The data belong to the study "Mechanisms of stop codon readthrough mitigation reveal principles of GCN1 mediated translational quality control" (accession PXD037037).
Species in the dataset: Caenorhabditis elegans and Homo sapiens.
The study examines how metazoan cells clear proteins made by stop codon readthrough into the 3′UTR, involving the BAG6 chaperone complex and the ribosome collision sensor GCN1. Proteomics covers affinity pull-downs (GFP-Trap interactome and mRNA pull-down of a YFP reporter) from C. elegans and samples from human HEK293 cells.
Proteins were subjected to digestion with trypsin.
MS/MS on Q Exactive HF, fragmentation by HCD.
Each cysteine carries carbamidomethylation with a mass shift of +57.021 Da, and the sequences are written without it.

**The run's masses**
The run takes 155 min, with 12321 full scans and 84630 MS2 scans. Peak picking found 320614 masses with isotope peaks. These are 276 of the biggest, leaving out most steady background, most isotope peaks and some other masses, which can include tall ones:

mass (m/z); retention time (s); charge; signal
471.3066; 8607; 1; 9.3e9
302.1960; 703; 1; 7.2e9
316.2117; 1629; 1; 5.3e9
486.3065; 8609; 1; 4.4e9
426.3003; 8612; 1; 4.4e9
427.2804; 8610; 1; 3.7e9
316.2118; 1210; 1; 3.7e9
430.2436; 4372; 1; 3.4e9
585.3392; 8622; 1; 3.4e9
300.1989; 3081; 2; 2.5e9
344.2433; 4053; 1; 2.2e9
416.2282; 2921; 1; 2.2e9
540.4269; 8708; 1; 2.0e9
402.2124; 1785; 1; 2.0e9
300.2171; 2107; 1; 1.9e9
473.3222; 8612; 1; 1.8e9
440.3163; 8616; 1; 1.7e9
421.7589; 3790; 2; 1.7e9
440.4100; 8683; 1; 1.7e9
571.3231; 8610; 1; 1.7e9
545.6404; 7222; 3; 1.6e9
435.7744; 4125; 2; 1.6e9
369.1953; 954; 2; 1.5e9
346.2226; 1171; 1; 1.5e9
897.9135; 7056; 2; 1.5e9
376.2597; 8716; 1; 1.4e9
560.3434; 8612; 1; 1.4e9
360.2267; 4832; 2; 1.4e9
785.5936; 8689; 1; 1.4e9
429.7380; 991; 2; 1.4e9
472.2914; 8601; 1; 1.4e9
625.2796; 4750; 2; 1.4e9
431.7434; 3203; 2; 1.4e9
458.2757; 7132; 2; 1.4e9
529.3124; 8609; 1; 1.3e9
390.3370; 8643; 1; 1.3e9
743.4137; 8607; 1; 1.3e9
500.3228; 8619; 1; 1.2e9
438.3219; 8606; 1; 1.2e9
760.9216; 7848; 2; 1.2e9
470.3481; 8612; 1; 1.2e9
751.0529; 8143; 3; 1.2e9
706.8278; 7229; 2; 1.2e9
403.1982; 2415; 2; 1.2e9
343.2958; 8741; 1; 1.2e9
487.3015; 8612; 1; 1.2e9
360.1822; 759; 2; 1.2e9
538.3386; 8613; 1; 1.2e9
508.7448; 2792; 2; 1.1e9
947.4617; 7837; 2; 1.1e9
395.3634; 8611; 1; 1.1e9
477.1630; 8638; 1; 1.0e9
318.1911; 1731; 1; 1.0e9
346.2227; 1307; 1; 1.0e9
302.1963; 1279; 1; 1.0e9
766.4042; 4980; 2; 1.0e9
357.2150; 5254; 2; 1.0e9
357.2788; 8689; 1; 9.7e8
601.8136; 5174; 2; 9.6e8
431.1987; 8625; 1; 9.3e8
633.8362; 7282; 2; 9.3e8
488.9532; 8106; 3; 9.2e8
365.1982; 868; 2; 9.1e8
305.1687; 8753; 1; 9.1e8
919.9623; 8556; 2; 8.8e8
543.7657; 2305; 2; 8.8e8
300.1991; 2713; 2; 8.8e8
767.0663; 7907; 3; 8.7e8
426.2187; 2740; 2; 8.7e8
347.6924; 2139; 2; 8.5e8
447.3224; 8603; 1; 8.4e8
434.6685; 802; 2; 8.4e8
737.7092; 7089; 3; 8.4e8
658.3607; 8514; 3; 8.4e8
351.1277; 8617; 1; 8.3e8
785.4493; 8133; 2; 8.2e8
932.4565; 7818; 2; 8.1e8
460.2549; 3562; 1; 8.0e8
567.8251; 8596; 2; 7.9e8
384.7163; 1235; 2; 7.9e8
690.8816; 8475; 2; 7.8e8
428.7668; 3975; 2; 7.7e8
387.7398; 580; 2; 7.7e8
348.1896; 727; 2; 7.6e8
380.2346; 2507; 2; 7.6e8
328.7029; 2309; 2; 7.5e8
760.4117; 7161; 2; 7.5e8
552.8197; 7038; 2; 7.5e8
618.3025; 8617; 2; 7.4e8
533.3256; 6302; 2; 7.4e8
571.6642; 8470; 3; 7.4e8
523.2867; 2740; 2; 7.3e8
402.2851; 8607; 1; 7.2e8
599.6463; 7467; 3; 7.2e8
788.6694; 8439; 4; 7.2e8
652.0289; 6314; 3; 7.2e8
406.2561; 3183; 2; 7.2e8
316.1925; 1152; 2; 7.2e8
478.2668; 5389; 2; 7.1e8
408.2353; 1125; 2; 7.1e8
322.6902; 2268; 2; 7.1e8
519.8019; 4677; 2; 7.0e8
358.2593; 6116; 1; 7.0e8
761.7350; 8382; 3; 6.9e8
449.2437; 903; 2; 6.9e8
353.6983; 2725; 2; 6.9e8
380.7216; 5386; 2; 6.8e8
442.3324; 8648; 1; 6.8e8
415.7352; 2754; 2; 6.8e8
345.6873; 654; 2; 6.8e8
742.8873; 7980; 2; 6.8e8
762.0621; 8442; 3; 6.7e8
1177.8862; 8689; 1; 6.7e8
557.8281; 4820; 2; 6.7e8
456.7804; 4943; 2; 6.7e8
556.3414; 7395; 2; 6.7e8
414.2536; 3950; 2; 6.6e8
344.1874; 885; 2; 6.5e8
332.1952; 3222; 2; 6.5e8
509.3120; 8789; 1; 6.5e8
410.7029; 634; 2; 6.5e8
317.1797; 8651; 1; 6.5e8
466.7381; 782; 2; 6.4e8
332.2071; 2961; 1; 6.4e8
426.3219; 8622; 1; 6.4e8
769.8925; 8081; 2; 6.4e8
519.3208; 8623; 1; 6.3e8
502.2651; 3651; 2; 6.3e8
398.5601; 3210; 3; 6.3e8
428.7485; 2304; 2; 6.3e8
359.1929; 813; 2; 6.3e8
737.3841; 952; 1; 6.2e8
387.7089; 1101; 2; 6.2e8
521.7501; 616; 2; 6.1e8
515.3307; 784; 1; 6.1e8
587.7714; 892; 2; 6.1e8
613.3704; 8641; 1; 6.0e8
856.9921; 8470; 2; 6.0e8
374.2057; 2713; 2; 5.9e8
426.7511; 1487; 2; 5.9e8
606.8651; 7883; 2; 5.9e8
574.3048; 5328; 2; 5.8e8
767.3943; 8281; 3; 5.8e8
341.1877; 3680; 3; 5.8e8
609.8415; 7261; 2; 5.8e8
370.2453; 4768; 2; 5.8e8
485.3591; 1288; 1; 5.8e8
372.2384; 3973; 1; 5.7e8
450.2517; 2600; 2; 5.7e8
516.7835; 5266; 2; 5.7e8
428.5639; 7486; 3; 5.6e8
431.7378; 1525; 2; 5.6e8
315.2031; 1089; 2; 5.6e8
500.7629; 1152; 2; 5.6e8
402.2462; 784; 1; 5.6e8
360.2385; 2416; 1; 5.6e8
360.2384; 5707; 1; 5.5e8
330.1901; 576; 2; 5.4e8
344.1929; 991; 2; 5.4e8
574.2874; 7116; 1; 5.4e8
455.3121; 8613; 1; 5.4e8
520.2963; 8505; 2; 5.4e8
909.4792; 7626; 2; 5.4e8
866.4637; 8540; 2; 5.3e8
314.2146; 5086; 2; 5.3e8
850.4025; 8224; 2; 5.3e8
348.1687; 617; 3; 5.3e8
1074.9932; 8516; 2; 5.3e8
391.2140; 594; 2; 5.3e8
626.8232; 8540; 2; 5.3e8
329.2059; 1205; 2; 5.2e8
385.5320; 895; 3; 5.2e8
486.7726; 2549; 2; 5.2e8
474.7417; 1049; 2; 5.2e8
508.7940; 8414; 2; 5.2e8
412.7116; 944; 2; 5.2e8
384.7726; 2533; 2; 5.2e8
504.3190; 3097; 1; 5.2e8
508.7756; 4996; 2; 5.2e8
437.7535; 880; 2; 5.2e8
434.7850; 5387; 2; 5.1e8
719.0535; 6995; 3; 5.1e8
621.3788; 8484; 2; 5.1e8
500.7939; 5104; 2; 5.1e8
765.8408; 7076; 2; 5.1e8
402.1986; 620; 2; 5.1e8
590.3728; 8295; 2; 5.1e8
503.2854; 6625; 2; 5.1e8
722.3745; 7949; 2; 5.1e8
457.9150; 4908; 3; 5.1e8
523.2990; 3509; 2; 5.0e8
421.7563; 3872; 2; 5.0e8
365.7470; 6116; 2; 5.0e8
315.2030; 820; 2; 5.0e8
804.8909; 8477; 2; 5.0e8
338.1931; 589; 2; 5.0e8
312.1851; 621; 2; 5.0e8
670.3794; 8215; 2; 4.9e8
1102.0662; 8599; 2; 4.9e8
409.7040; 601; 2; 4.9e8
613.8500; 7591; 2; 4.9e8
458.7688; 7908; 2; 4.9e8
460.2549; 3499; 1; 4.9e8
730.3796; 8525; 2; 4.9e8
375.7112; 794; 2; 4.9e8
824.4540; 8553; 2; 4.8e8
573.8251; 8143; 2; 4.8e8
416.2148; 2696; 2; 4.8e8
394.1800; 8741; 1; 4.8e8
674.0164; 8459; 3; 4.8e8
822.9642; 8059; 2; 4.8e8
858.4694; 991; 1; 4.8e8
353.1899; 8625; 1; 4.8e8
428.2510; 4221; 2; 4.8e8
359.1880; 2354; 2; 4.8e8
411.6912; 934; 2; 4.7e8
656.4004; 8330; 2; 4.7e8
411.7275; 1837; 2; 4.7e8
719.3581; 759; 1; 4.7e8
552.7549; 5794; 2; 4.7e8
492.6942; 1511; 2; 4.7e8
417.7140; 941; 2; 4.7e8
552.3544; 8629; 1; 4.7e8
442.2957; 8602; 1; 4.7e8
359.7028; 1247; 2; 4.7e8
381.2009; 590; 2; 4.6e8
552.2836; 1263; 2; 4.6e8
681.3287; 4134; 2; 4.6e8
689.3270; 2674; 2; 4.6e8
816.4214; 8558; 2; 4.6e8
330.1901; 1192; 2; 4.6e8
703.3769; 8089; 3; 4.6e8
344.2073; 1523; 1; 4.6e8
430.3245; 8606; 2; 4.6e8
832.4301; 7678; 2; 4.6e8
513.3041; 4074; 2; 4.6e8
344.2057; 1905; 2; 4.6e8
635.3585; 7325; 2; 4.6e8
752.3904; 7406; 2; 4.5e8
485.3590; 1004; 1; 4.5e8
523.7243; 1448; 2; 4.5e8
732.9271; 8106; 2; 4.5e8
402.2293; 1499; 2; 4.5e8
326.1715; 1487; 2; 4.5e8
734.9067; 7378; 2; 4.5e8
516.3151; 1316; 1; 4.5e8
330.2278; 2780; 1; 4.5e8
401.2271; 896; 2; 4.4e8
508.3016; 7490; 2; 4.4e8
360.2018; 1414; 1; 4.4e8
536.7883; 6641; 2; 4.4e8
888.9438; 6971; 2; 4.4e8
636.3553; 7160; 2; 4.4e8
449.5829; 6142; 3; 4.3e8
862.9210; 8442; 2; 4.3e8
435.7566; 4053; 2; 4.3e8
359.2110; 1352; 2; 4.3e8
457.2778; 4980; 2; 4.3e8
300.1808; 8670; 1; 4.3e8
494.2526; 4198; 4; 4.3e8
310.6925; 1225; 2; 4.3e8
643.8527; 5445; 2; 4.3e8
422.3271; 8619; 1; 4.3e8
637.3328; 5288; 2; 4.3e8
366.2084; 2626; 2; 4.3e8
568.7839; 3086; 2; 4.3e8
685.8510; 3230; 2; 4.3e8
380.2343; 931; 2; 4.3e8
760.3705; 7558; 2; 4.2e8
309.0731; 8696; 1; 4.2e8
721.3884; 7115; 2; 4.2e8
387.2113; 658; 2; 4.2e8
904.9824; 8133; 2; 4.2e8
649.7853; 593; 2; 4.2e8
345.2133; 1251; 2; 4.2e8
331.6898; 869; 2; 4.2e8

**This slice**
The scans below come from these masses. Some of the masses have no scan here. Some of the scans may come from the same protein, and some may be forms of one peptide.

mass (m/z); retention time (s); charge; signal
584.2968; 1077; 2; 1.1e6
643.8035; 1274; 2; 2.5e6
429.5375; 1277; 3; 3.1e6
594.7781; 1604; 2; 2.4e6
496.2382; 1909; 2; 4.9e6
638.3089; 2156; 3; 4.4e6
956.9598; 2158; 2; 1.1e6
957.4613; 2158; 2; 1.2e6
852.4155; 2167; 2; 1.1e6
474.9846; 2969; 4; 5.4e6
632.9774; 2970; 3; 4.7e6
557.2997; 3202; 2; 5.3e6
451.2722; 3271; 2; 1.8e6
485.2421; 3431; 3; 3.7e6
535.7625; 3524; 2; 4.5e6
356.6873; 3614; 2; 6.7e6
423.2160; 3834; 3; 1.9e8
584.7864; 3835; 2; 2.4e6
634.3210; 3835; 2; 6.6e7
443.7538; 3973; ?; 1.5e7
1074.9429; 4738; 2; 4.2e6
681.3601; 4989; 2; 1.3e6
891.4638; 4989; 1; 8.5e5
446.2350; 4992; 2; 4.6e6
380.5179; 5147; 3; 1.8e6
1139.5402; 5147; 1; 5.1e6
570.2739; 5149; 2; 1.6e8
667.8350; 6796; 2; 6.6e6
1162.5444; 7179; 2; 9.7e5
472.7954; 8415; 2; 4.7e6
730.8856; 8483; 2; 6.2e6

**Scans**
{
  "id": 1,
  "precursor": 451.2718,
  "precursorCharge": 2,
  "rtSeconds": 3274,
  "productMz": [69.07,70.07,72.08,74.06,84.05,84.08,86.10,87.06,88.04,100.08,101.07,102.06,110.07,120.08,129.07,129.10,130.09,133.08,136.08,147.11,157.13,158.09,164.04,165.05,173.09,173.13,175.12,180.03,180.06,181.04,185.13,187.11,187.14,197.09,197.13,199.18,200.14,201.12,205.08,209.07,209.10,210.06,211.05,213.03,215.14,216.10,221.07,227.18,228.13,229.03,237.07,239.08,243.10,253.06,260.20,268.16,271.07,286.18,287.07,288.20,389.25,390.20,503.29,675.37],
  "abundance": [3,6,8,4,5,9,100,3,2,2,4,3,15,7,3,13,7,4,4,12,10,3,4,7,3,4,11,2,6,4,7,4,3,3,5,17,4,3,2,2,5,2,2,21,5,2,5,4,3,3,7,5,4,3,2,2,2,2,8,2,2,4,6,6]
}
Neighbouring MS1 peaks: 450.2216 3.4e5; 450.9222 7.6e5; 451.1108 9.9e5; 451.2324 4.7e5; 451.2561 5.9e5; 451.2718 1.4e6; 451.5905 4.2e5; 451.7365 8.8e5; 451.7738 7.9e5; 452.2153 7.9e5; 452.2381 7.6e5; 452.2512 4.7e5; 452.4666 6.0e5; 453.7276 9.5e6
Plausible peptides: {"LLTAINEK": "90%"}
From: E3 ubiquitin-protein ligase hecd-1 (hecd-1, V6CLA2)
Peak annotations: 86.10 (imm L/I) | 199.18 (a2) | 129.10 (y1-H2O) | 147.11 (y1) | 84.08 (imm K-NH3) | 130.09 (y1-NH3) | 675.37 (y6) | 503.29 (y4) | 84.05 (imm E-H2O) | 227.18 (b2) | 390.20 (y3) | 74.06 (imm T) | 102.06 (imm E) | 87.06 (imm N) | 286.18 (int LTA) | 268.16 (int LTA-H2O)

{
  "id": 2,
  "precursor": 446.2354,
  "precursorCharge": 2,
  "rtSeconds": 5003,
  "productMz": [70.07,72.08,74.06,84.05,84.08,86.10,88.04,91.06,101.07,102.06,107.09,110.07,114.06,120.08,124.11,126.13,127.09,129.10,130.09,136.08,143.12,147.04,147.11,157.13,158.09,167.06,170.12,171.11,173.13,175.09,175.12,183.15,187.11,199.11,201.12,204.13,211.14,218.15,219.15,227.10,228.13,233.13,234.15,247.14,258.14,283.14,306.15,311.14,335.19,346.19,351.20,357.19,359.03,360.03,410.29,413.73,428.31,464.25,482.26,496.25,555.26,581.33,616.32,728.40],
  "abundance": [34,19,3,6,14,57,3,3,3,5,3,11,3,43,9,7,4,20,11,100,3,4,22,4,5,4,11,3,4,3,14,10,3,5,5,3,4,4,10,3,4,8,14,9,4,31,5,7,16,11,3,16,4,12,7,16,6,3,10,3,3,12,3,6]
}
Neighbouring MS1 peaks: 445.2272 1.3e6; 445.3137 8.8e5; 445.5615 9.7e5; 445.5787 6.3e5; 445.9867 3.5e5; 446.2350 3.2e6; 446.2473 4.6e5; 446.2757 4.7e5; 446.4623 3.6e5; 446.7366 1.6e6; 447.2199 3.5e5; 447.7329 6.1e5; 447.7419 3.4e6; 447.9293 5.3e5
Plausible peptides: {"YFVFTSK": "99%"}
From: Putative alpha-L-fucosidase (W03G11.3, P49713)
Peak annotations: 136.08 (imm Y) | 120.08 (imm F) | 283.14 (a2) | 147.11 (y1) | 129.10 (y1-H2O) | 72.08 (imm V) | 335.19 (y3) | 234.15 (y2) | 84.08 (imm K-NH3) | 581.33 (y5) | 130.09 (y1-NH3) | 482.26 (y4) | 219.15 (int FV-CO) | 247.14 (int FV) | 311.14 (b2) | 728.40 (y6) | 464.25 (y4-H2O) | 74.06 (imm T)

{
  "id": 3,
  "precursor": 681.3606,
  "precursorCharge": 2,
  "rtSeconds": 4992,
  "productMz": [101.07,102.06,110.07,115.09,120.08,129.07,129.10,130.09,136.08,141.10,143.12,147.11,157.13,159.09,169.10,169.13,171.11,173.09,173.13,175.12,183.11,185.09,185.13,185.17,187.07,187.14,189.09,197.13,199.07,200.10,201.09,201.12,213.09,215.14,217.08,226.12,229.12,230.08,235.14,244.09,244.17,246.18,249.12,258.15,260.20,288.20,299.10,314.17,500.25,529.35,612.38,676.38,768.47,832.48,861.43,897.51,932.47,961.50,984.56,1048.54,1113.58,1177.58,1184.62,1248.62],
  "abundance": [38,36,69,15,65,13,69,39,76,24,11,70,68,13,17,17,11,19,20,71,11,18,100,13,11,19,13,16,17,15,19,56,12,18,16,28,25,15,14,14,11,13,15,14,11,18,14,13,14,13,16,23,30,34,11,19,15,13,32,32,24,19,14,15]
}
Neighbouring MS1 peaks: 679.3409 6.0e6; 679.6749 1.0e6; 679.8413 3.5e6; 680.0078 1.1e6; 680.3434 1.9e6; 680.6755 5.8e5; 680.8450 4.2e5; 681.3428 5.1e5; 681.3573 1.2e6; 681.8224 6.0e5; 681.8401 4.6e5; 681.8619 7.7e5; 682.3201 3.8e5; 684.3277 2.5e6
Plausible peptides: {"IAESEGVM(ox)QIIR": "99%"}
From: CRAL-TRIO domain-containing protein (ctg-2, Q22467)
Peak annotations: 185.13 (b2) | 175.12 (y1) | 157.13 (a2) | 101.07 (imm Q) | 102.06 (imm E) | 832.48 (y7) | 1048.54 (y9) | 768.47 (y7-CH4SO) | 1113.58 (y10-CH4SO) | 676.38 (y5) | 1177.58 (y10) | 288.20 (y2) | 612.38 (y5-CH4SO) | 1248.62 (y11) | 1184.62 (y11-CH4SO) | 529.35 (y4) | 314.17 (b3) | 961.50 (y8)

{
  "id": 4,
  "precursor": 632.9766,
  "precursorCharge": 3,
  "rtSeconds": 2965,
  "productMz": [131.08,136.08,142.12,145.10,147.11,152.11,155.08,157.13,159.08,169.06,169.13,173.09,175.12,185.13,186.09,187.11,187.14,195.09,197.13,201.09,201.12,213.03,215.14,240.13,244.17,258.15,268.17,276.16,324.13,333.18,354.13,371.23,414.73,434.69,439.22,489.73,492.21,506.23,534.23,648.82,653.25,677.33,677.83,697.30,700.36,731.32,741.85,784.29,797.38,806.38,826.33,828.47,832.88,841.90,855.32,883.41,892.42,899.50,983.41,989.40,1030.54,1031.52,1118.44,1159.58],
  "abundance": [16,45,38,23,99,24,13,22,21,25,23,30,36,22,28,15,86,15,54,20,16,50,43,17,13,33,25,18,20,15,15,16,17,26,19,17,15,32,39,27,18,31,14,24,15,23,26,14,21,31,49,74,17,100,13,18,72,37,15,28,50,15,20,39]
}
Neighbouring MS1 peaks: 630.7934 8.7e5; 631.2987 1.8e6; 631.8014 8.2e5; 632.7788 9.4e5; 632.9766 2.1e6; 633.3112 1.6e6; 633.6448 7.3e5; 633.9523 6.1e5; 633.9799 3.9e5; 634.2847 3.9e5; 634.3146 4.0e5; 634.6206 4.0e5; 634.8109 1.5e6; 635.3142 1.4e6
Plausible peptides: {"LTAEEGHEMAPLREGEK": "99%"}
From: Uncharacterized transporter slc-17.2 (C38C10.2, Q03567)
Peak annotations: 841.90 (y15 2+) | 147.11 (y1) | 187.14 (a2) | 828.47 (y7) | 892.42 (y16 2+) | 197.13 (b2-H2O) | 1030.54 (y9) | 215.14 (b2) | 1159.58 (y10) | 899.50 (y8) | 258.15 (y2-H2O) | 677.33 (y12 2+) | 806.38 (y14 2+) | 173.09 (int TA) | 648.82 (y11 2+) | 741.85 (y13 2+) | 268.17 (b3-H2O) | 145.10 (int TA-CO) | 797.38 (y14-H2O 2+) | 201.09 (int AE) | 324.13 (int EGH) | 276.16 (y2) | 883.41 (y16-H2O 2+) | 832.88 (y15-H2O 2+) | 414.73 (y7 2+) | 333.18 (y3) | 195.09 (int GH) | 155.08 (int TA-H2O)

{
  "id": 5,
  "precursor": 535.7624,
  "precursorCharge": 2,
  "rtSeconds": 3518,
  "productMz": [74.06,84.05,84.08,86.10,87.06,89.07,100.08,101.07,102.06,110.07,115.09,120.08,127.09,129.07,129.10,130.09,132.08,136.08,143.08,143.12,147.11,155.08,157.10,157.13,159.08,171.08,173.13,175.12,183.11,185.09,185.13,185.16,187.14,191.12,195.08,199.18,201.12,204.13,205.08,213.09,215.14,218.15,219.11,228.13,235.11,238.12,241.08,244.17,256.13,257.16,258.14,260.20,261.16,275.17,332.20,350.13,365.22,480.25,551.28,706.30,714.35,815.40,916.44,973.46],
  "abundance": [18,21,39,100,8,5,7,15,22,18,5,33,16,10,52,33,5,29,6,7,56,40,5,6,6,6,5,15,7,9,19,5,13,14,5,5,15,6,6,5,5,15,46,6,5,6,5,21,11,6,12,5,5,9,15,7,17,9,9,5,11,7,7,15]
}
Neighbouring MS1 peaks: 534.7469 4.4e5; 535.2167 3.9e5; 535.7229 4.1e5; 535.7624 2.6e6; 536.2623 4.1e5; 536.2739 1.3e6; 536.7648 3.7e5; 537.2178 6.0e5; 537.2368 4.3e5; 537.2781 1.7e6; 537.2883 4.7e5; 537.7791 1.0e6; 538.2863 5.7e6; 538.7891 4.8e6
Plausible peptides: {"PGTTYADFAK": "99%"}
From: Putative alpha-L-fucosidase (W03G11.3, P49713)
Peak annotations: 147.11 (y1) | 129.10 (y1-H2O) | 155.08 (b2) | 84.08 (imm K-NH3) | 130.09 (y1-NH3) | 120.08 (imm F) | 136.08 (imm Y) | 74.06 (imm T) | 365.22 (y3) | 127.09 (a2) | 973.46 (y9) | 201.12 (y2-NH3) | 218.15 (y2) | 714.35 (y6) | 256.13 (b3) | 551.28 (y5) | 480.25 (y4) | 815.40 (y7) | 350.13 (int YAD) | 916.44 (y8) | 238.12 (b3-H2O) | 228.13 (a3) | 706.30 (b7)

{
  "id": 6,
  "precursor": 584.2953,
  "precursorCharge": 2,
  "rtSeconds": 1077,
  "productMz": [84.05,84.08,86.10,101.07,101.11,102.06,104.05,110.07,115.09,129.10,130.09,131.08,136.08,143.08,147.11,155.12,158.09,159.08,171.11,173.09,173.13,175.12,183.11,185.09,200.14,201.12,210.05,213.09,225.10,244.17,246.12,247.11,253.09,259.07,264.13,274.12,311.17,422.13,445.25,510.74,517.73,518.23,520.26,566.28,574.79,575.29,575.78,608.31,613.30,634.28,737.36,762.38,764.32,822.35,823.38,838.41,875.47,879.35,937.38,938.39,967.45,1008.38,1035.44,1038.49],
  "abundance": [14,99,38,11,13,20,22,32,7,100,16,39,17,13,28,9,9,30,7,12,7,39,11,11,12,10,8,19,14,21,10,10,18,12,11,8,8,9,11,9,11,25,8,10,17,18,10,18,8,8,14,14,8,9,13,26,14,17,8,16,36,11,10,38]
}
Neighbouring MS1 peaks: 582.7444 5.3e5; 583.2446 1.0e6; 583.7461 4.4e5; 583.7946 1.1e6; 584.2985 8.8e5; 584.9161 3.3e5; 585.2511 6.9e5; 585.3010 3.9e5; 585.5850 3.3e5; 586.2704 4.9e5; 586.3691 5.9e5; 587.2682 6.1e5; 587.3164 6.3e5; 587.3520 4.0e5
Plausible peptides: {"KAETEYGNVR selected as M+1": "99%"}
From: CRAL-TRIO domain-containing protein (ctg-2, Q22467)
Peak annotations: 84.08 (imm K-NH3) | 175.12 (y1) | 1038.49 (y9) | 967.45 (y8) | 838.41 (y7) | 102.06 (imm E) | 608.31 (y5) | 575.29 (prec-NH3 2+) | 574.79 (prec-H2O 2+) | 136.08 (imm Y) | 737.36 (y6) | 84.05 (imm E-H2O) | 101.11 (a1) | 200.14 (b2) | 445.25 (y4) | 183.11 (b2-NH3) | 510.74 (y9-H2O 2+) | 158.09 (y1-NH3) | 311.17 (b3-H2O)

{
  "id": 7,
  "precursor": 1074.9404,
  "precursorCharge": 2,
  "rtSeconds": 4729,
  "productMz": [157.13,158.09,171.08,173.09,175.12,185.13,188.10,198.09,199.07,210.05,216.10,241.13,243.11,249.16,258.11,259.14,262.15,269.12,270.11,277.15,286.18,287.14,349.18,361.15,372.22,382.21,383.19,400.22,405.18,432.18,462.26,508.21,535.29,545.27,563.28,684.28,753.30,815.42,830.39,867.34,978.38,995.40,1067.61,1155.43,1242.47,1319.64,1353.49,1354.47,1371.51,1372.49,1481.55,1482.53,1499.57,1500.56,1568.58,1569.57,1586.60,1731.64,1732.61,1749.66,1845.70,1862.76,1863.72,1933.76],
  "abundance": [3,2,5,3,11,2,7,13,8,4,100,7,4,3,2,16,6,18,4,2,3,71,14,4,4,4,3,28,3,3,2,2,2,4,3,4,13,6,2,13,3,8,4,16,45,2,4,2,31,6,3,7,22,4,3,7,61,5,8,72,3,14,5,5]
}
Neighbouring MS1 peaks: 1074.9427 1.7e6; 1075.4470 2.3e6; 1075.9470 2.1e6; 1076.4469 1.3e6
Plausible peptides: unidentified

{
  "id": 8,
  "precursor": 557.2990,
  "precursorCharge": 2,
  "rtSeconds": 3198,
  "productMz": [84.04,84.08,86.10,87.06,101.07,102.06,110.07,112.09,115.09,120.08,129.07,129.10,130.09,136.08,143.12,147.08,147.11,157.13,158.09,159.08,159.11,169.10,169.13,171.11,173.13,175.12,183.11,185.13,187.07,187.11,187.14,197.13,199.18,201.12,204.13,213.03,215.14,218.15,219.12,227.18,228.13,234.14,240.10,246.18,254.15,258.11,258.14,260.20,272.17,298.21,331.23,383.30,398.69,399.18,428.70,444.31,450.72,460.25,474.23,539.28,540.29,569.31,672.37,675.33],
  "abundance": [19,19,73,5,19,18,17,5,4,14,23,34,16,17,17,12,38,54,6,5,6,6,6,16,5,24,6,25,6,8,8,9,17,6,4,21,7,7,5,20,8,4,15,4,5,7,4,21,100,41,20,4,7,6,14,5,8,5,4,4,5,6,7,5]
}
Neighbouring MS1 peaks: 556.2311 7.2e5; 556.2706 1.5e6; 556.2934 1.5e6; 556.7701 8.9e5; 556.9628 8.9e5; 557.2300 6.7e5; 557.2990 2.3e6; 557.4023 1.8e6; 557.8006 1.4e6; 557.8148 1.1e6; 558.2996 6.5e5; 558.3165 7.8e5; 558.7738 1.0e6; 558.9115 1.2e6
Plausible peptides: {"AIEQSVVDPR": "90%"}
From: Zinc finger protein lin-13 (lin-13, Q11107)
Peak annotations: 272.17 (y2) | 86.10 (imm L/I) | 157.13 (a2) | 185.13 (b2) | 175.12 (y1) | 101.07 (imm Q) | 84.04 (imm E-H2O) | 102.06 (imm E) | 672.37 (y6) | 158.09 (y1-NH3) | 112.09 (imm R-NH3)

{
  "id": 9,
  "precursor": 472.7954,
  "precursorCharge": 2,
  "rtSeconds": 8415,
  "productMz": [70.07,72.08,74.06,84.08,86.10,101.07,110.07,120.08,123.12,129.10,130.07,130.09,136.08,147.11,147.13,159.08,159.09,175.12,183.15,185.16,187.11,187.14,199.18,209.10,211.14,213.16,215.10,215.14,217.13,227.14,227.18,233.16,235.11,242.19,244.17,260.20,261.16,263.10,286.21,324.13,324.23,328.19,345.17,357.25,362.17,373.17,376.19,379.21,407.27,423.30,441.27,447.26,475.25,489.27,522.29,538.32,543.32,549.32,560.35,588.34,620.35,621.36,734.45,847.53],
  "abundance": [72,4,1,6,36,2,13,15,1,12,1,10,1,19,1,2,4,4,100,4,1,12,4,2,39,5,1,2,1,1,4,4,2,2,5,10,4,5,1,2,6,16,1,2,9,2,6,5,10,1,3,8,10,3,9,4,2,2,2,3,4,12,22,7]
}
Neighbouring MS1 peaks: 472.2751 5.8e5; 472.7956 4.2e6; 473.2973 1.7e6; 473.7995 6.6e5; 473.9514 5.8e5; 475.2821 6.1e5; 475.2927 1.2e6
Plausible peptides: {"PIIVDFLK": "99%"}
From: Vacuolar protein sorting-associated protein 18 homolog (vps-18, Q23194)
Peak annotations: 183.15 (a2) | 70.07 (imm P) | 211.14 (b2) | 86.10 (imm L/I) | 734.45 (y6) | 147.11 (y1) | 328.19 (int IVD) | 120.08 (imm F) | 621.36 (y5) | 129.10 (y1-H2O) | 407.27 (y3) | 475.25 (int IVDF) | 130.09 (y1-NH3) | 260.20 (y2) | 362.17 (int VDF) | 522.29 (y4) | 847.53 (y7) | 84.08 (imm K-NH3) | 324.23 (b3) | 376.19 (int DFL) | 213.16 (int IV) | 263.10 (int DF) | 227.18 (int II) | 261.16 (int FL) | 199.18 (int II-CO) | 185.16 (int IV-CO) | 538.32 (b5) | 233.16 (int FL-CO) | 72.08 (imm V) | 441.27 (int IIVD) | 235.11 (int DF-CO) | 242.19 (y2-H2O) | 423.30 (b4) | 187.11 (int VD-CO) | 215.10 (int VD)

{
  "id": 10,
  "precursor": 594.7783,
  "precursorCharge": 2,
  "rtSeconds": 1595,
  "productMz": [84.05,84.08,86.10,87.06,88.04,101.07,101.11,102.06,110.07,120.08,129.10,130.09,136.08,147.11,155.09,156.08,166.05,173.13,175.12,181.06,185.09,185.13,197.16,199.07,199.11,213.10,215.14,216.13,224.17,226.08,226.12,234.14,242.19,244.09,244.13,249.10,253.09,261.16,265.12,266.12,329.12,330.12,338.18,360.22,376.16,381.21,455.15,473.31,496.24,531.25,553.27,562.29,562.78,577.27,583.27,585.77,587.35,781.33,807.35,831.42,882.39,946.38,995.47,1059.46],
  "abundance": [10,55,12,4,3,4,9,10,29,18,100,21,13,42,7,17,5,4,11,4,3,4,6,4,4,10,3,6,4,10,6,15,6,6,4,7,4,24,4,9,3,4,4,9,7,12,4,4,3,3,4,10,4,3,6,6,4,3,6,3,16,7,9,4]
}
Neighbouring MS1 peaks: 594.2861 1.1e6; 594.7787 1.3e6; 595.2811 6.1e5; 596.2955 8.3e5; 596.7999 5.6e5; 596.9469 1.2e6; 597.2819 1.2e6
Plausible peptides: {"ENNDENLVNK": "99%"}
From: E3 ubiquitin-protein ligase hecd-1 (hecd-1, V6CLA2)
Peak annotations: 129.10 (y1-H2O) | 84.08 (imm K-NH3) | 147.11 (y1) | 261.16 (y2) | 130.09 (y1-NH3) | 86.10 (imm L/I) | 226.08 (b2-H2O) | 102.06 (a1) | 84.05 (imm E-H2O) | 101.11 (imm K) | 360.22 (y3) | 585.77 (prec-H2O 2+) | 244.09 (b2) | 87.06 (imm N) | 244.13 (y2-NH3) | 455.15 (b4-H2O) | 587.35 (y5) | 473.31 (y4) | 88.04 (imm D) | 831.42 (y7)
Probably mixed in: KLTM(ox)DSDFSK/2 at m/z 594.29, with 234.14 (y2) | 242.19 (b2) | 381.21 (y3) | 496.24 (y4) | 946.38 (y8) | 1059.46 (y9)

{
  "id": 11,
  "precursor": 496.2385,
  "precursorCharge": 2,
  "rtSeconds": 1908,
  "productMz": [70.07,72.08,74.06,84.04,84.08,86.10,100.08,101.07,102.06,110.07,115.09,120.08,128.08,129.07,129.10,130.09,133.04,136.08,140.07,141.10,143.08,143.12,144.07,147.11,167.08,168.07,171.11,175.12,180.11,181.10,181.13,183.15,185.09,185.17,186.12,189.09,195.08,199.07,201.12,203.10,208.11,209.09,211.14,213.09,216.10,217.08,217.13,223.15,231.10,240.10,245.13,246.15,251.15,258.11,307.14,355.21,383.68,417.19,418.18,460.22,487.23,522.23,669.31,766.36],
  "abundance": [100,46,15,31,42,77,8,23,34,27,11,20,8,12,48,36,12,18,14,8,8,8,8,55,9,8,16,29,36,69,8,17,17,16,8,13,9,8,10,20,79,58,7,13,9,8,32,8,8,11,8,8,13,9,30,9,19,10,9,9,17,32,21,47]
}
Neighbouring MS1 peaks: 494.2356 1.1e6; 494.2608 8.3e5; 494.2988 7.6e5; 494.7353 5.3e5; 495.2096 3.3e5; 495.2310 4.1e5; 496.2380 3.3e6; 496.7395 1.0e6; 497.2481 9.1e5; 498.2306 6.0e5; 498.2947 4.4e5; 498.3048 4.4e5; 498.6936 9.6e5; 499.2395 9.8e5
Plausible peptides: {"QPPFSQCK": "99%"}
From: TIL domain-containing protein (CELE_K07A1.6, P90911)
Peak annotations: 70.07 (imm P) | 208.11 (b2-H2O) | 209.09 (b2-NH3) | 147.11 (y1) | 129.10 (y1-H2O) | 766.36 (y6) | 84.08 (imm K-NH3) | 130.09 (y1-NH3) | 522.23 (y4) | 84.04 (imm Q-NH3) | 307.14 (y2) | 101.07 (a1) | 669.31 (y5) | 120.08 (imm F) | 383.68 (y6 2+) | 487.23 (prec-H2O 2+) | 133.04 (imm C(cam)) | 417.19 (y3-H2O) | 460.22 (int PFSQ) | 418.18 (y3-NH3)

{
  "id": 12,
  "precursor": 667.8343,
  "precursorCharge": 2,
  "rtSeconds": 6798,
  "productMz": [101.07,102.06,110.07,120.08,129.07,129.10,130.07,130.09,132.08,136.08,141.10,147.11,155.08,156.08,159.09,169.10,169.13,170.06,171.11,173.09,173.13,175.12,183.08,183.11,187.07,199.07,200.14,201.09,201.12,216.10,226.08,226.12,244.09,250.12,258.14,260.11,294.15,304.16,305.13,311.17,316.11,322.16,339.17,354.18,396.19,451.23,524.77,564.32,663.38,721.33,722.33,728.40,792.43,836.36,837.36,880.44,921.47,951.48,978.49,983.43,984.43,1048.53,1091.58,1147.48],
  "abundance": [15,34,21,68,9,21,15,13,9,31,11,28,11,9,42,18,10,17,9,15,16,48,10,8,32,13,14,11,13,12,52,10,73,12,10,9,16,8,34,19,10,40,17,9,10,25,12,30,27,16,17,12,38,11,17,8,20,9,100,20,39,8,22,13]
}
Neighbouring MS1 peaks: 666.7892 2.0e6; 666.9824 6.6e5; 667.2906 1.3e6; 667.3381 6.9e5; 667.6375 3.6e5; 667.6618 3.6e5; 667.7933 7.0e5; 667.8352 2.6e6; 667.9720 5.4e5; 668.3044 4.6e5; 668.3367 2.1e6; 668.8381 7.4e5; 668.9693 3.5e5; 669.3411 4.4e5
Plausible peptides: {"ENIGEEVLFER": "99%"}
From: CRAL-TRIO domain-containing protein (ctg-2, Q22467)
Peak annotations: 978.49 (y8) | 244.09 (b2) | 120.08 (imm F) | 226.08 (b2-H2O) | 175.12 (y1) | 792.43 (y6) | 102.06 (a1) | 187.07 (int GE) | 564.32 (y4) | 663.38 (y5) | 451.23 (y3) | 1091.58 (y9) | 921.47 (y7) | 339.17 (b3-H2O) | 216.10 (a2) | 316.11 (int GEE) | 396.19 (b4-H2O) | 171.11 (int IG) | 304.16 (y2)

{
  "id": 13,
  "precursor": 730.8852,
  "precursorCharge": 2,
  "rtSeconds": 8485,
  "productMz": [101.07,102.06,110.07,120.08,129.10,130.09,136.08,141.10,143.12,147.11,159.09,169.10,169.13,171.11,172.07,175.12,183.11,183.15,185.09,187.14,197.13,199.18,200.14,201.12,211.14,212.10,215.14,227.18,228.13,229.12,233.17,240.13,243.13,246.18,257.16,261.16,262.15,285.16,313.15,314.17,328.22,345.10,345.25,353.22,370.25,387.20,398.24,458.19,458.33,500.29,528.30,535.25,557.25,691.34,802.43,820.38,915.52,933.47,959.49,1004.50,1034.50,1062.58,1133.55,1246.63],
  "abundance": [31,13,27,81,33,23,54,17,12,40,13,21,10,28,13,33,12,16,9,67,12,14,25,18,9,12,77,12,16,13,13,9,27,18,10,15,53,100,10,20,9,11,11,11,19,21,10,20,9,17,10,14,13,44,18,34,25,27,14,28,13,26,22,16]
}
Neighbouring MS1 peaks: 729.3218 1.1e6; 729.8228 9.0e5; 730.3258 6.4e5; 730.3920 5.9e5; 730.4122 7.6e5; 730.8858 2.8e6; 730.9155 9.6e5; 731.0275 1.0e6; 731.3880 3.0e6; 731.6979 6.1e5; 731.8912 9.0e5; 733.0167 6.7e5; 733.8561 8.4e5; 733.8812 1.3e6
Plausible peptides: {"TLLEALEGVASDSR": "99%"}
From: Zinc finger protein lin-13 (lin-13, Q11107)
Peak annotations: 215.14 (b2) | 187.14 (a2) | 262.15 (y2) | 691.34 (y7) | 820.38 (y8) | 175.12 (y1) | 1004.50 (y10) | 933.47 (y9) | 1133.55 (y11) | 314.17 (int LEA) | 1246.63 (y12) | 228.13 (int GVA) | 535.25 (y5) | 102.06 (imm E) | 197.13 (b2-H2O) | 528.30 (b5) | 328.22 (b3)

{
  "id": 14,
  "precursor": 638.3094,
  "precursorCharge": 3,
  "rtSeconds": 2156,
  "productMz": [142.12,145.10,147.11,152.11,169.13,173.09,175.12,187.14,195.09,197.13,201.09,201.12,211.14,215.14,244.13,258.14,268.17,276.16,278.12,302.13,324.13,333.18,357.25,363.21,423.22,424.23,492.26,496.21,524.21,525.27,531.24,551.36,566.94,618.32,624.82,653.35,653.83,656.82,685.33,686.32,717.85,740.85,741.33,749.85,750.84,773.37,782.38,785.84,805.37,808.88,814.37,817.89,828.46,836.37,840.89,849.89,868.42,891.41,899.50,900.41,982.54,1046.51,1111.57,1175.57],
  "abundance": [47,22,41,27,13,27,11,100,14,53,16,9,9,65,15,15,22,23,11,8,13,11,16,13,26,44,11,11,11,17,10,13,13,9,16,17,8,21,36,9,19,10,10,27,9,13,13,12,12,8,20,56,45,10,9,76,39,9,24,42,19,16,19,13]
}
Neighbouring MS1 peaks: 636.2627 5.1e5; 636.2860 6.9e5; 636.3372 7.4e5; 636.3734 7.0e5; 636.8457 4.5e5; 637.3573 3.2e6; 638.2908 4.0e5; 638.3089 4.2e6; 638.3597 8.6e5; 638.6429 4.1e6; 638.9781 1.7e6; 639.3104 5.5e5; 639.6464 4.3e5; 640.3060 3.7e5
Against scan 4, the neutral mass is about 16.00 Da heavier. Recurring here: scan 4's b2, y1, y2, y3, y7 and y8. Shifted by that mass, divided by the ion's charge: that scan's y10 to 1175.57, y11 2+ to 656.82, y12 2+ to 685.33, y13 2+ to 749.85, y14 2+ to 814.37.
Plausible peptides: {"LTAEEGHEM(ox)APLREGEK": "99%"}
From: Uncharacterized transporter slc-17.2 (C38C10.2, Q03567)
Peak annotations: 187.14 (a2) | 849.89 (y15 2+) | 215.14 (b2) | 817.89 (y15-CH4SO 2+) | 197.13 (b2-H2O) | 828.46 (y7) | 900.41 (y16 2+) | 147.11 (y1) | 868.42 (y16-CH4SO 2+) | 685.33 (y12 2+) | 173.09 (int TA) | 749.85 (y13 2+) | 899.50 (y8) | 276.16 (y2) | 145.10 (int TA-CO) | 268.17 (b3-H2O) | 656.82 (y11 2+) | 814.37 (y14 2+) | 982.54 (y9-CH4SO) | 1111.57 (y10-CH4SO) | 717.85 (y13-CH4SO 2+) | 201.09 (int AE) | 624.82 (y11-CH4SO 2+) | 258.14 (y2-H2O) | 195.09 (int GH) | 1175.57 (y10) | 324.13 (int EGH) | 782.38 (y14-CH4SO 2+) | 805.37 (y14-H2O 2+) | 333.18 (y3) | 740.85 (y13-H2O 2+) | 741.33 (y13-NH3 2+) | 891.41 (y16-H2O 2+) | 211.14 (int PL) | 618.32 (y5) | 840.89 (y15-H2O 2+) | 302.13 (int TAE)

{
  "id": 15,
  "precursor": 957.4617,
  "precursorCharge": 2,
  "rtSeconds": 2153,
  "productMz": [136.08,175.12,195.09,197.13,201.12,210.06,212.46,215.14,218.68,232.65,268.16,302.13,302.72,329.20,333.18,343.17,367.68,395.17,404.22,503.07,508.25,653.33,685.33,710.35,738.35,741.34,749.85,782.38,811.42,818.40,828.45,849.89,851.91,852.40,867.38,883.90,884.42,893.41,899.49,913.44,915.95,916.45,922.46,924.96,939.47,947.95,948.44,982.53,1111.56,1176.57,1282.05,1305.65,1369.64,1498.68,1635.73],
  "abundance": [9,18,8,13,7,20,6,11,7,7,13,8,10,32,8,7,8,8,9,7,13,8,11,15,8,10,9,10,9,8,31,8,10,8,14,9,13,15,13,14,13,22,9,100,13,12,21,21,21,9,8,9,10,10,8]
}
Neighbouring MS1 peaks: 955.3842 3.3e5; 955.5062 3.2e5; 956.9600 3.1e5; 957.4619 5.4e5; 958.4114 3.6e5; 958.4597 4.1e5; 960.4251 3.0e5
Plausible peptides: {"LTAEEGHEM(ox)APLREGEK selected as M+1": "98%"}
From: Uncharacterized transporter slc-17.2 (C38C10.2, Q03567)
Peak annotations: 924.96 (prec-CH4SO 2+) | 828.45 (y7) | 982.53 (y9-CH4SO) | 948.44 (prec-NH3 2+) | 710.35 (a7) | 867.38 (b8) | 268.16 (b3-H2O) | 197.13 (b2-H2O) | 899.49 (y8) | 947.95 (prec-H2O 2+) | 685.33 (y12 2+) | 215.14 (b2) | 741.34 (y13-NH3 2+) | 1498.68 (y13) | 1369.64 (y12) | 749.85 (y13 2+) | 883.90 (b16 2+) | 1305.65 (y12-CH4SO) | 811.42 (y7-NH3) | 849.89 (y15 2+) | 302.13 (int TAE) | 333.18 (y3) | 738.35 (b7) | 653.33 (y12-CH4SO 2+) | 343.17 (int REG)

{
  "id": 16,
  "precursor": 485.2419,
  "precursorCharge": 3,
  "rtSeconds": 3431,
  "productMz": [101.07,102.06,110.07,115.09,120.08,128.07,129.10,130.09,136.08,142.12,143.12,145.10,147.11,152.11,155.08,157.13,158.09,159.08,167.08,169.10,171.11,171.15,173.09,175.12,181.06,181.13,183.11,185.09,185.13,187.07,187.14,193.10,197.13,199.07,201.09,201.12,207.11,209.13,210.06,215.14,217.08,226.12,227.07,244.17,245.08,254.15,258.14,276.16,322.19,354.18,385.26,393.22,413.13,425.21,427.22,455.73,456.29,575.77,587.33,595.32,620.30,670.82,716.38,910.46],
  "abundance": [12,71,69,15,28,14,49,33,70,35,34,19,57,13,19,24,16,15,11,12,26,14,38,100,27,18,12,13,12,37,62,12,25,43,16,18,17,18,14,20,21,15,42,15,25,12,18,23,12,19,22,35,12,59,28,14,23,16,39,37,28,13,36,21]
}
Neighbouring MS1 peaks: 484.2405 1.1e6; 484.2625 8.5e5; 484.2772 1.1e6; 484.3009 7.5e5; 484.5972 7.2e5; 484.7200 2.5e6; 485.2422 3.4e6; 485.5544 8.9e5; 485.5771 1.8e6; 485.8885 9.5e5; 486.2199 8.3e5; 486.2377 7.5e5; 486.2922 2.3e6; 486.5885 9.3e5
Compared with scan 4, the neutral mass is about 443.20 Da lighter. Recurring here: that scan's b2. Moved by the same mass, divided by the ion's charge: that scan's y7 to 385.26 (y3 here), y8 to 456.29 (y4 here), y9 to 587.33 (y5 here), y10 to 716.38 (y6 here), y11 2+ to 427.22 (y7 2+ here).
Plausible peptides: {"LTAEEGHEMAPLR": "99%"}
From: Uncharacterized transporter slc-17.2 (C38C10.2, Q03567)
Peak annotations: 175.12 (y1) | 102.06 (imm E) | 110.07 (imm H) | 187.14 (a2) | 587.33 (y5) | 716.38 (y6) | 427.22 (y7 2+) | 620.30 (y11 2+) | 197.13 (b2-H2O) | 456.29 (y4) | 385.26 (y3) | 910.46 (y8) | 215.14 (b2) | 575.77 (y10-H2O 2+) | 158.09 (y1-NH3) | 455.73 (y8 2+) | 670.82 (y12 2+)

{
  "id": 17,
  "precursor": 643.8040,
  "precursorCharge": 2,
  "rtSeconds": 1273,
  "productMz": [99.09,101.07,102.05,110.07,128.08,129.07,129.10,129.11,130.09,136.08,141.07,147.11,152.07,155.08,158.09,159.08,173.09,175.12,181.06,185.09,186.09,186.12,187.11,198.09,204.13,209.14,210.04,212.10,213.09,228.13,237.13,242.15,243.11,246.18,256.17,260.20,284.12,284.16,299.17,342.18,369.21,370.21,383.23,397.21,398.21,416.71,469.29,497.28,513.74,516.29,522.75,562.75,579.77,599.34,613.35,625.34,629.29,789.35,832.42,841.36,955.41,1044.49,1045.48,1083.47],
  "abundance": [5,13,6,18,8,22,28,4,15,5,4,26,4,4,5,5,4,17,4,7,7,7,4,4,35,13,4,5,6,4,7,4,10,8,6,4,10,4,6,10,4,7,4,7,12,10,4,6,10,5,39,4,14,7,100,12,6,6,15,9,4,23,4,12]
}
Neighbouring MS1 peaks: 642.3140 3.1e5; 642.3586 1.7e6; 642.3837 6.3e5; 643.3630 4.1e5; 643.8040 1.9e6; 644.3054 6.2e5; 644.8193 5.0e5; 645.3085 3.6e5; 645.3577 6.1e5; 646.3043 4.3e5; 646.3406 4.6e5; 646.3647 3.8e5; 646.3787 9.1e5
Plausible peptides: {"GANPDLRDEDGK": "90%"}
From: E3 ubiquitin-protein ligase hecd-1 (hecd-1, V6CLA2) (or a close relative)
Peak annotations: 522.75 (y9 2+) | 204.13 (y2) | 129.10 (y1-H2O) | 147.11 (y1) | 1044.49 (y9) | 129.07 (b2) | 130.09 (y1-NH3) | 832.42 (y7) | 579.77 (y10 2+) | 101.07 (a2) | 1083.47 (b10) | 416.71 (y7 2+) | 243.11 (b3) | 513.74 (y9-H2O 2+) | 186.12 (y2-H2O) | 102.05 (imm E) | 129.11 (imm R) | 187.11 (y2-NH3)

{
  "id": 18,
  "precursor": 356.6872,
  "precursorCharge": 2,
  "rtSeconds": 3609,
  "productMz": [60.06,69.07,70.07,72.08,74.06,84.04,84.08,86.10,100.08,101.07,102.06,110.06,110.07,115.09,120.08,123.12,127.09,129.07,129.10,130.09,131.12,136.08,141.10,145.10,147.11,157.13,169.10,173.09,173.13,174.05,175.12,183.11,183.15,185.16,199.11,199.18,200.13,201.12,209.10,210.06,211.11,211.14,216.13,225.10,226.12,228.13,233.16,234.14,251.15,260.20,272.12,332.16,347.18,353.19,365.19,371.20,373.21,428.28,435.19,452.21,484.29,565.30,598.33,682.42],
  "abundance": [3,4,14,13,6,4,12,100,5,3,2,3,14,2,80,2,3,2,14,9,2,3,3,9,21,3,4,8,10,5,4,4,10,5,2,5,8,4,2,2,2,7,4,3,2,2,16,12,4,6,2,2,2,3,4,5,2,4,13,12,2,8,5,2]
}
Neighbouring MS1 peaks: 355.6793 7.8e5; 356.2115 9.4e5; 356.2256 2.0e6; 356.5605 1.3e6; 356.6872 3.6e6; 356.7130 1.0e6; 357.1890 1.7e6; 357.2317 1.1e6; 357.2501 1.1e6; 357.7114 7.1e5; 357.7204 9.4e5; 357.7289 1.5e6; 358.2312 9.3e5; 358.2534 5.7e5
Plausible peptides: unidentified

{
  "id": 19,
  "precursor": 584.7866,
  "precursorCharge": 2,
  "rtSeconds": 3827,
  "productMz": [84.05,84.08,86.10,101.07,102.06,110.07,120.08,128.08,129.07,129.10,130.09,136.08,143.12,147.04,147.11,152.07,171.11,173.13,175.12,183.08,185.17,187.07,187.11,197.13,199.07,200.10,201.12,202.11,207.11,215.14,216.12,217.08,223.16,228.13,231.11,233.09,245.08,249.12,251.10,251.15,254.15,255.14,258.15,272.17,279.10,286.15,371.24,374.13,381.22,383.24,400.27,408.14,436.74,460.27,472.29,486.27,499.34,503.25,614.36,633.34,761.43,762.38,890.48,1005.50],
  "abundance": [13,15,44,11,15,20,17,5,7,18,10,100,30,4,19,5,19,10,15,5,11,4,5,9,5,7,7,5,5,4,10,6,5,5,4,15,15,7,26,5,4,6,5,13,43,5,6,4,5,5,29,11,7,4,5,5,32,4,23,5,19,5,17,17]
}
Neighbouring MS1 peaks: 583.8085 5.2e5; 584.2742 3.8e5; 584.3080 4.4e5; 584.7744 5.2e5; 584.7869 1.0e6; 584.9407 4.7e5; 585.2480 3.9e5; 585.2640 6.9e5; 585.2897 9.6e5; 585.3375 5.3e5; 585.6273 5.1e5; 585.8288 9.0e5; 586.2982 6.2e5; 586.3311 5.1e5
Plausible peptides: {"YDEFDVPRK": "99%"}
From: FIP (Fungus-Induced Protein) Related (CELE_ZK813.3, Q23604)
Peak annotations: 136.08 (imm Y) | 279.10 (b2) | 499.34 (y4) | 400.27 (y3) | 251.10 (a2) | 614.36 (y5) | 147.11 (y1) | 761.43 (y6) | 129.10 (y1-H2O) | 890.48 (y7) | 1005.50 (y8) | 120.08 (imm F) | 102.06 (imm E) | 245.08 (int DE) | 84.08 (imm K-NH3) | 84.05 (imm E-H2O) | 408.14 (b3) | 130.09 (y1-NH3) | 197.13 (int VP) | 436.74 (y7-H2O 2+) | 217.08 (int DE-CO) | 381.22 (y6 2+) | 383.24 (y3-NH3) | 503.25 (y8 2+)

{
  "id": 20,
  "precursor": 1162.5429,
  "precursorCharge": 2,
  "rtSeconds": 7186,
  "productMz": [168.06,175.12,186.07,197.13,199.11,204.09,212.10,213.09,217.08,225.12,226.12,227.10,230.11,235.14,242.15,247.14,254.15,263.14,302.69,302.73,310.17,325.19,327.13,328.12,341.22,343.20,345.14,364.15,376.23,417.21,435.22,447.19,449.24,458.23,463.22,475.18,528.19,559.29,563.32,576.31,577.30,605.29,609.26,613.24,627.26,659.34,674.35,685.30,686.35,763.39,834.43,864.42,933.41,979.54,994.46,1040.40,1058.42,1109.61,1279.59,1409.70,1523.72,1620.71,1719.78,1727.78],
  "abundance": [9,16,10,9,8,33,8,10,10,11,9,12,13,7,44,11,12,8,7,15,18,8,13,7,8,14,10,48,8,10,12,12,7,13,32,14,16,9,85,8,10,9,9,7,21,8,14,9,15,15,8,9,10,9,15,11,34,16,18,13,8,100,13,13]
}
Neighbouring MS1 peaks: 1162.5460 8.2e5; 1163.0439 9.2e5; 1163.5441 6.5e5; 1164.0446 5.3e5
Plausible peptides: {"LQTDFVPEDGEVCAAEPGVYK": "99%"}
From: CRAL-TRIO domain-containing protein (ctg-2, Q22467)
Peak annotations: 1620.71 (y15) | 563.32 (y5) | 364.15 (int TDF) | 242.15 (b2) | 627.26 (int PEDGEV) | 310.17 (y2) | 1279.59 (y12) | 528.19 (int PEDGE) | 763.39 (y7) | 994.46 (y9) | 686.35 (b6-H2O) | 343.20 (b3) | 674.35 (y6-H2O) | 327.13 (int QTD-H2O) | 458.23 (b4) | 230.11 (int QT) | 1719.78 (y16) | 227.10 (int PE) | 254.15 (int PGV) | 225.12 (b2-NH3) | 247.14 (int FV) | 345.14 (int QTD) | 417.21 (int PGVY) | 217.08 (int TD) | 605.29 (b5) | 197.13 (int VP) | 212.10 (int QT-H2O) | 834.43 (y8) | 199.11 (int PE-CO) | 325.19 (b3-H2O) | 449.24 (y4-NH3)

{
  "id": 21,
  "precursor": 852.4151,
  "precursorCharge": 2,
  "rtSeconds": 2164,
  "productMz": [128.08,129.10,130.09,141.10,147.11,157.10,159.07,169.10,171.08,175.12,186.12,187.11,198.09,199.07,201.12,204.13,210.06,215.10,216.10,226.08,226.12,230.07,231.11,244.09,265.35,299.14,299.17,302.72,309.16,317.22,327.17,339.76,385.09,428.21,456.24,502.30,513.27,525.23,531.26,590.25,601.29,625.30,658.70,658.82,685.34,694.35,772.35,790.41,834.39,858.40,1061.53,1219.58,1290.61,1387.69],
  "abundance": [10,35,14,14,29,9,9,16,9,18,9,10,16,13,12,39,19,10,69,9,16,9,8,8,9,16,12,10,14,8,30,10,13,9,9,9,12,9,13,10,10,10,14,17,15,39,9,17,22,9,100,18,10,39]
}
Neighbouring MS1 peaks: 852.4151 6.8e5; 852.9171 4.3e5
Plausible peptides: {"NTTPAGTPSSGGSSGGAIGK": "99%"}
From: E3 ubiquitin-protein ligase hecd-1 (hecd-1, V6CLA2)
Peak annotations: 1061.53 (y13) | 216.10 (b2) | 694.35 (y17 2+) | 1387.69 (y17) | 204.13 (y2) | 129.10 (y1-H2O) | 327.17 (int TPAG) | 147.11 (y1) | 1219.58 (y15) | 790.41 (y10) | 226.12 (int PAG) | 169.10 (int PA) | 198.09 (b2-H2O) | 299.14 (b3-H2O) | 685.34 (y17-H2O 2+) | 130.09 (y1-NH3) | 141.10 (int PA-CO) | 199.07 (b2-NH3) | 531.26 (y13 2+) | 299.17 (int GGAI) | 625.30 (b7-H2O) | 187.11 (y2-NH3) | 601.29 (y15-H2O 2+) | 1290.61 (y16) | 186.12 (y2-H2O) | 502.30 (y6) | 525.23 (b6-NH3) | 159.07 (int GT) | 317.22 (y3)

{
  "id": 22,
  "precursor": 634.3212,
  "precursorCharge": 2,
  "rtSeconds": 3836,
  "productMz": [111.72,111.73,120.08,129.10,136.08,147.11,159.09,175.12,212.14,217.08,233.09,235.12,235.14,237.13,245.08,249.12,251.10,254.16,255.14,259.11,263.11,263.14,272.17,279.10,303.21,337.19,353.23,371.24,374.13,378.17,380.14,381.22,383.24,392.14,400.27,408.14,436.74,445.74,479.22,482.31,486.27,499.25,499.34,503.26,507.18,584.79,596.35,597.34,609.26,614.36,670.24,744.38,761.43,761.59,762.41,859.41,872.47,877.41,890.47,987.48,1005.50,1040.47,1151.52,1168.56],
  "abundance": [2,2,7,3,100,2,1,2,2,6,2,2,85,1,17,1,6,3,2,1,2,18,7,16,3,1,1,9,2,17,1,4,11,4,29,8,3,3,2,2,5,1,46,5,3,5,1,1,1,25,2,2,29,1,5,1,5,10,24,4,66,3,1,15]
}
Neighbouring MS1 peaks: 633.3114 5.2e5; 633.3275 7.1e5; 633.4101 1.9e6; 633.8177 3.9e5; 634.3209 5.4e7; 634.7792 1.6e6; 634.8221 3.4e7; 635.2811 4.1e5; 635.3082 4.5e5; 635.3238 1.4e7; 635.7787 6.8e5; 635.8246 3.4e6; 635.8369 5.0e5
Relative to scan 19, this peptide measures about 99.07 Da heavier. The two peak together, so the shorter may have broken off the longer in the ion source. The peaks in common include that scan's y3, y4, y5, y6, y6 2+, y7, y8 and y8 2+. Moved by the same mass: that scan's b2 to 378.17 (b3 here).
Plausible peptides: {"VYDEFDVPRK": "99%"}
From: FIP (Fungus-Induced Protein) Related (CELE_ZK813.3, Q23604)
Peak annotations: 136.08 (imm Y) | 235.14 (a2) | 1005.50 (y8) | 499.34 (y4) | 400.27 (y3) | 761.43 (y6) | 614.36 (y5) | 890.47 (y7) | 263.14 (b2) | 378.17 (b3) | 245.08 (int DE) | 279.10 (int YD) | 1168.56 (y9) | 383.24 (y3-NH3) | 408.14 (int YDE) | 120.08 (imm F) | 217.08 (int DE-CO) | 251.10 (int YD-CO) | 584.79 (y9 2+) | 872.47 (y7-H2O) | 503.26 (y8 2+) | 381.22 (y6 2+) | 392.14 (int DEF) | 987.48 (y8-H2O) | 254.16 (int PR) | 436.74 (y7-H2O 2+) | 303.21 (y2) | 445.74 (y7 2+) | 129.10 (y1-H2O) | 482.31 (y4-NH3) | 374.13 (int DEF-H2O) | 147.11 (y1) | 353.23 (int VPR) | 597.34 (y5-NH3) | 596.35 (y5-H2O)

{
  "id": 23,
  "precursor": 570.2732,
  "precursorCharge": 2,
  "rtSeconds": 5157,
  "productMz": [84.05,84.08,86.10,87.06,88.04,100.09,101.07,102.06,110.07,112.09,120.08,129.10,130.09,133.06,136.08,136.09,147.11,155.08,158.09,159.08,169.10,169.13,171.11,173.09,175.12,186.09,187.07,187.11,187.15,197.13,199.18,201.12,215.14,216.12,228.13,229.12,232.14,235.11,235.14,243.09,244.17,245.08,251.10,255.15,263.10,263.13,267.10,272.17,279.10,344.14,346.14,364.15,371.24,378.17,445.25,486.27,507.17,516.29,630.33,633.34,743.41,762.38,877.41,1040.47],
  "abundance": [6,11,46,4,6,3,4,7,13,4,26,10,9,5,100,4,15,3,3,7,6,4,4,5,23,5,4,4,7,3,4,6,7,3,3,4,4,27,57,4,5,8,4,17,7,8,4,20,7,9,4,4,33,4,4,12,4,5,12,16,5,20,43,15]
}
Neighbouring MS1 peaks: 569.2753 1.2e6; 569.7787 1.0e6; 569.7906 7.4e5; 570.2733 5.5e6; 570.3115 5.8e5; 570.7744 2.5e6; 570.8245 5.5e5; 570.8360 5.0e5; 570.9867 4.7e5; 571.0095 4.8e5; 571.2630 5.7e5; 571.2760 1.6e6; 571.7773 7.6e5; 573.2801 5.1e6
Relative to scan 22, the neutral mass is about 128.10 Da lighter. Recurring here: scan 22's b3. Moved by the same mass: that scan's y2 to 175.12 (y1 here), y3 to 272.17 (y2 here), y4 to 371.24 (y3 here), y5 to 486.27 (y4 here), y6 to 633.34 (y5 here).
Plausible peptides: {"VYDEFDVPR": "99%"}
From: FIP (Fungus-Induced Protein) Related (CELE_ZK813.3, Q23604)
Peak annotations: 136.08 (imm Y) | 235.14 (a2) | 877.41 (y7) | 371.24 (y3) | 235.11 (int FD-CO) | 120.08 (imm F) | 175.12 (y1) | 272.17 (y2) | 762.38 (y6) | 255.15 (y2-NH3) | 633.34 (y5) | 1040.47 (y8) | 486.27 (y4) | 245.08 (int DE) | 263.10 (int FD) | 279.10 (int YD) | 102.06 (imm E) | 88.04 (imm D) | 84.05 (imm E-H2O) | 378.17 (b3) | 169.13 (int VP-CO) | 251.10 (int YD-CO) | 507.17 (int DEFD) | 112.09 (imm R-NH3) | 158.09 (y1-NH3) | 197.13 (int VP)

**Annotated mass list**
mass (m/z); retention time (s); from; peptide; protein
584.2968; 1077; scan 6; KAETEYGNVR selected as M+1; ctg-2
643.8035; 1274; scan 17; GANPDLRDEDGK; hecd-1 (or a close relative)
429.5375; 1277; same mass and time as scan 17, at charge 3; GANPDLRDEDGK; hecd-1 (or a close relative)
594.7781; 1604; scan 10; ENNDENLVNK; hecd-1
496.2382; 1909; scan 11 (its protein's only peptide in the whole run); QPPFSQCK; TIL domain-containing protein (P90911) (rests on one peptide)
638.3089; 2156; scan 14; LTAEEGHEM(ox)APLREGEK; C38C10.2
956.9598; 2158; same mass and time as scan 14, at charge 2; LTAEEGHEM(ox)APLREGEK; C38C10.2
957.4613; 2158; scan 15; LTAEEGHEM(ox)APLREGEK selected as M+1; C38C10.2
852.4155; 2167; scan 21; NTTPAGTPSSGGSSGGAIGK; hecd-1
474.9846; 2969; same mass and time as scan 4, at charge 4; LTAEEGHEMAPLREGEK; C38C10.2
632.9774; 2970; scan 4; LTAEEGHEMAPLREGEK; C38C10.2
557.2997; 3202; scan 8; AIEQSVVDPR; lin-13
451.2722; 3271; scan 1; LLTAINEK; hecd-1
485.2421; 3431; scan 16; LTAEEGHEMAPLR; C38C10.2
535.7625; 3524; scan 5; PGTTYADFAK; W03G11.3
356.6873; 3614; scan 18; unassigned; -
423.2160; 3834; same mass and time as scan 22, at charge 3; VYDEFDVPRK; FIP (Fungus-Induced Protein) Related (Q23604)
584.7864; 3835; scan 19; YDEFDVPRK; FIP (Fungus-Induced Protein) Related (Q23604)
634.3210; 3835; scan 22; VYDEFDVPRK; FIP (Fungus-Induced Protein) Related (Q23604)
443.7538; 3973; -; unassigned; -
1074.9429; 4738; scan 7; unassigned; -
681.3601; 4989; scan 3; IAESEGVM(ox)QIIR; ctg-2
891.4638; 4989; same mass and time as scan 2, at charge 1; YFVFTSK; W03G11.3
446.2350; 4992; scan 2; YFVFTSK; W03G11.3
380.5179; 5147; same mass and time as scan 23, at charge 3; VYDEFDVPR; FIP (Fungus-Induced Protein) Related (Q23604)
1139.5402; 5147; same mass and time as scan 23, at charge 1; VYDEFDVPR; FIP (Fungus-Induced Protein) Related (Q23604)
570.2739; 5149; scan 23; VYDEFDVPR; FIP (Fungus-Induced Protein) Related (Q23604)
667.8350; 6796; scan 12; ENIGEEVLFER; ctg-2
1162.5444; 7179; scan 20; LQTDFVPEDGEVCAAEPGVYK; ctg-2
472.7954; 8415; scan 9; PIIVDFLK; vps-18
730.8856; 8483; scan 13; TLLEALEGVASDSR; lin-13

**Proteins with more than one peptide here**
- Scans 1, 10, 17 and 21: 4 peptides of E3 ubiquitin-protein ligase hecd-1 (hecd-1, V6CLA2). These scans cover residues 429-440, 1130-1139, 1576-1595 and 2636-2643 of its 2648 residues. 1 of the peptides could also come from a close relative.
- Scans 2 and 5: 2 peptides of Putative alpha-L-fucosidase (W03G11.3, P49713). These scans cover residues 81-90 and 113-119 of its 482 residues.
- Scans 3, 6, 12 and 20: 4 peptides of CRAL-TRIO domain-containing protein (ctg-2, Q22467). These scans cover residues 147-158, 251-261, 267-276 and 364-384 of its 408 residues.
- Scans 4, 14, 15 and 16: 2 peptides of Uncharacterized transporter slc-17.2 (C38C10.2, Q03567). These scans cover residues 471-487 of its 493 residues.
- Scans 8 and 13: 2 peptides of Zinc finger protein lin-13 (lin-13, Q11107). These scans cover residues 1083-1092 and 1403-1416 of its 2248 residues.
- Scans 19, 22 and 23: 3 peptides of FIP (Fungus-Induced Protein) Related (CELE_ZK813.3, Q23604). These scans cover residues 57-66 of its 157 residues.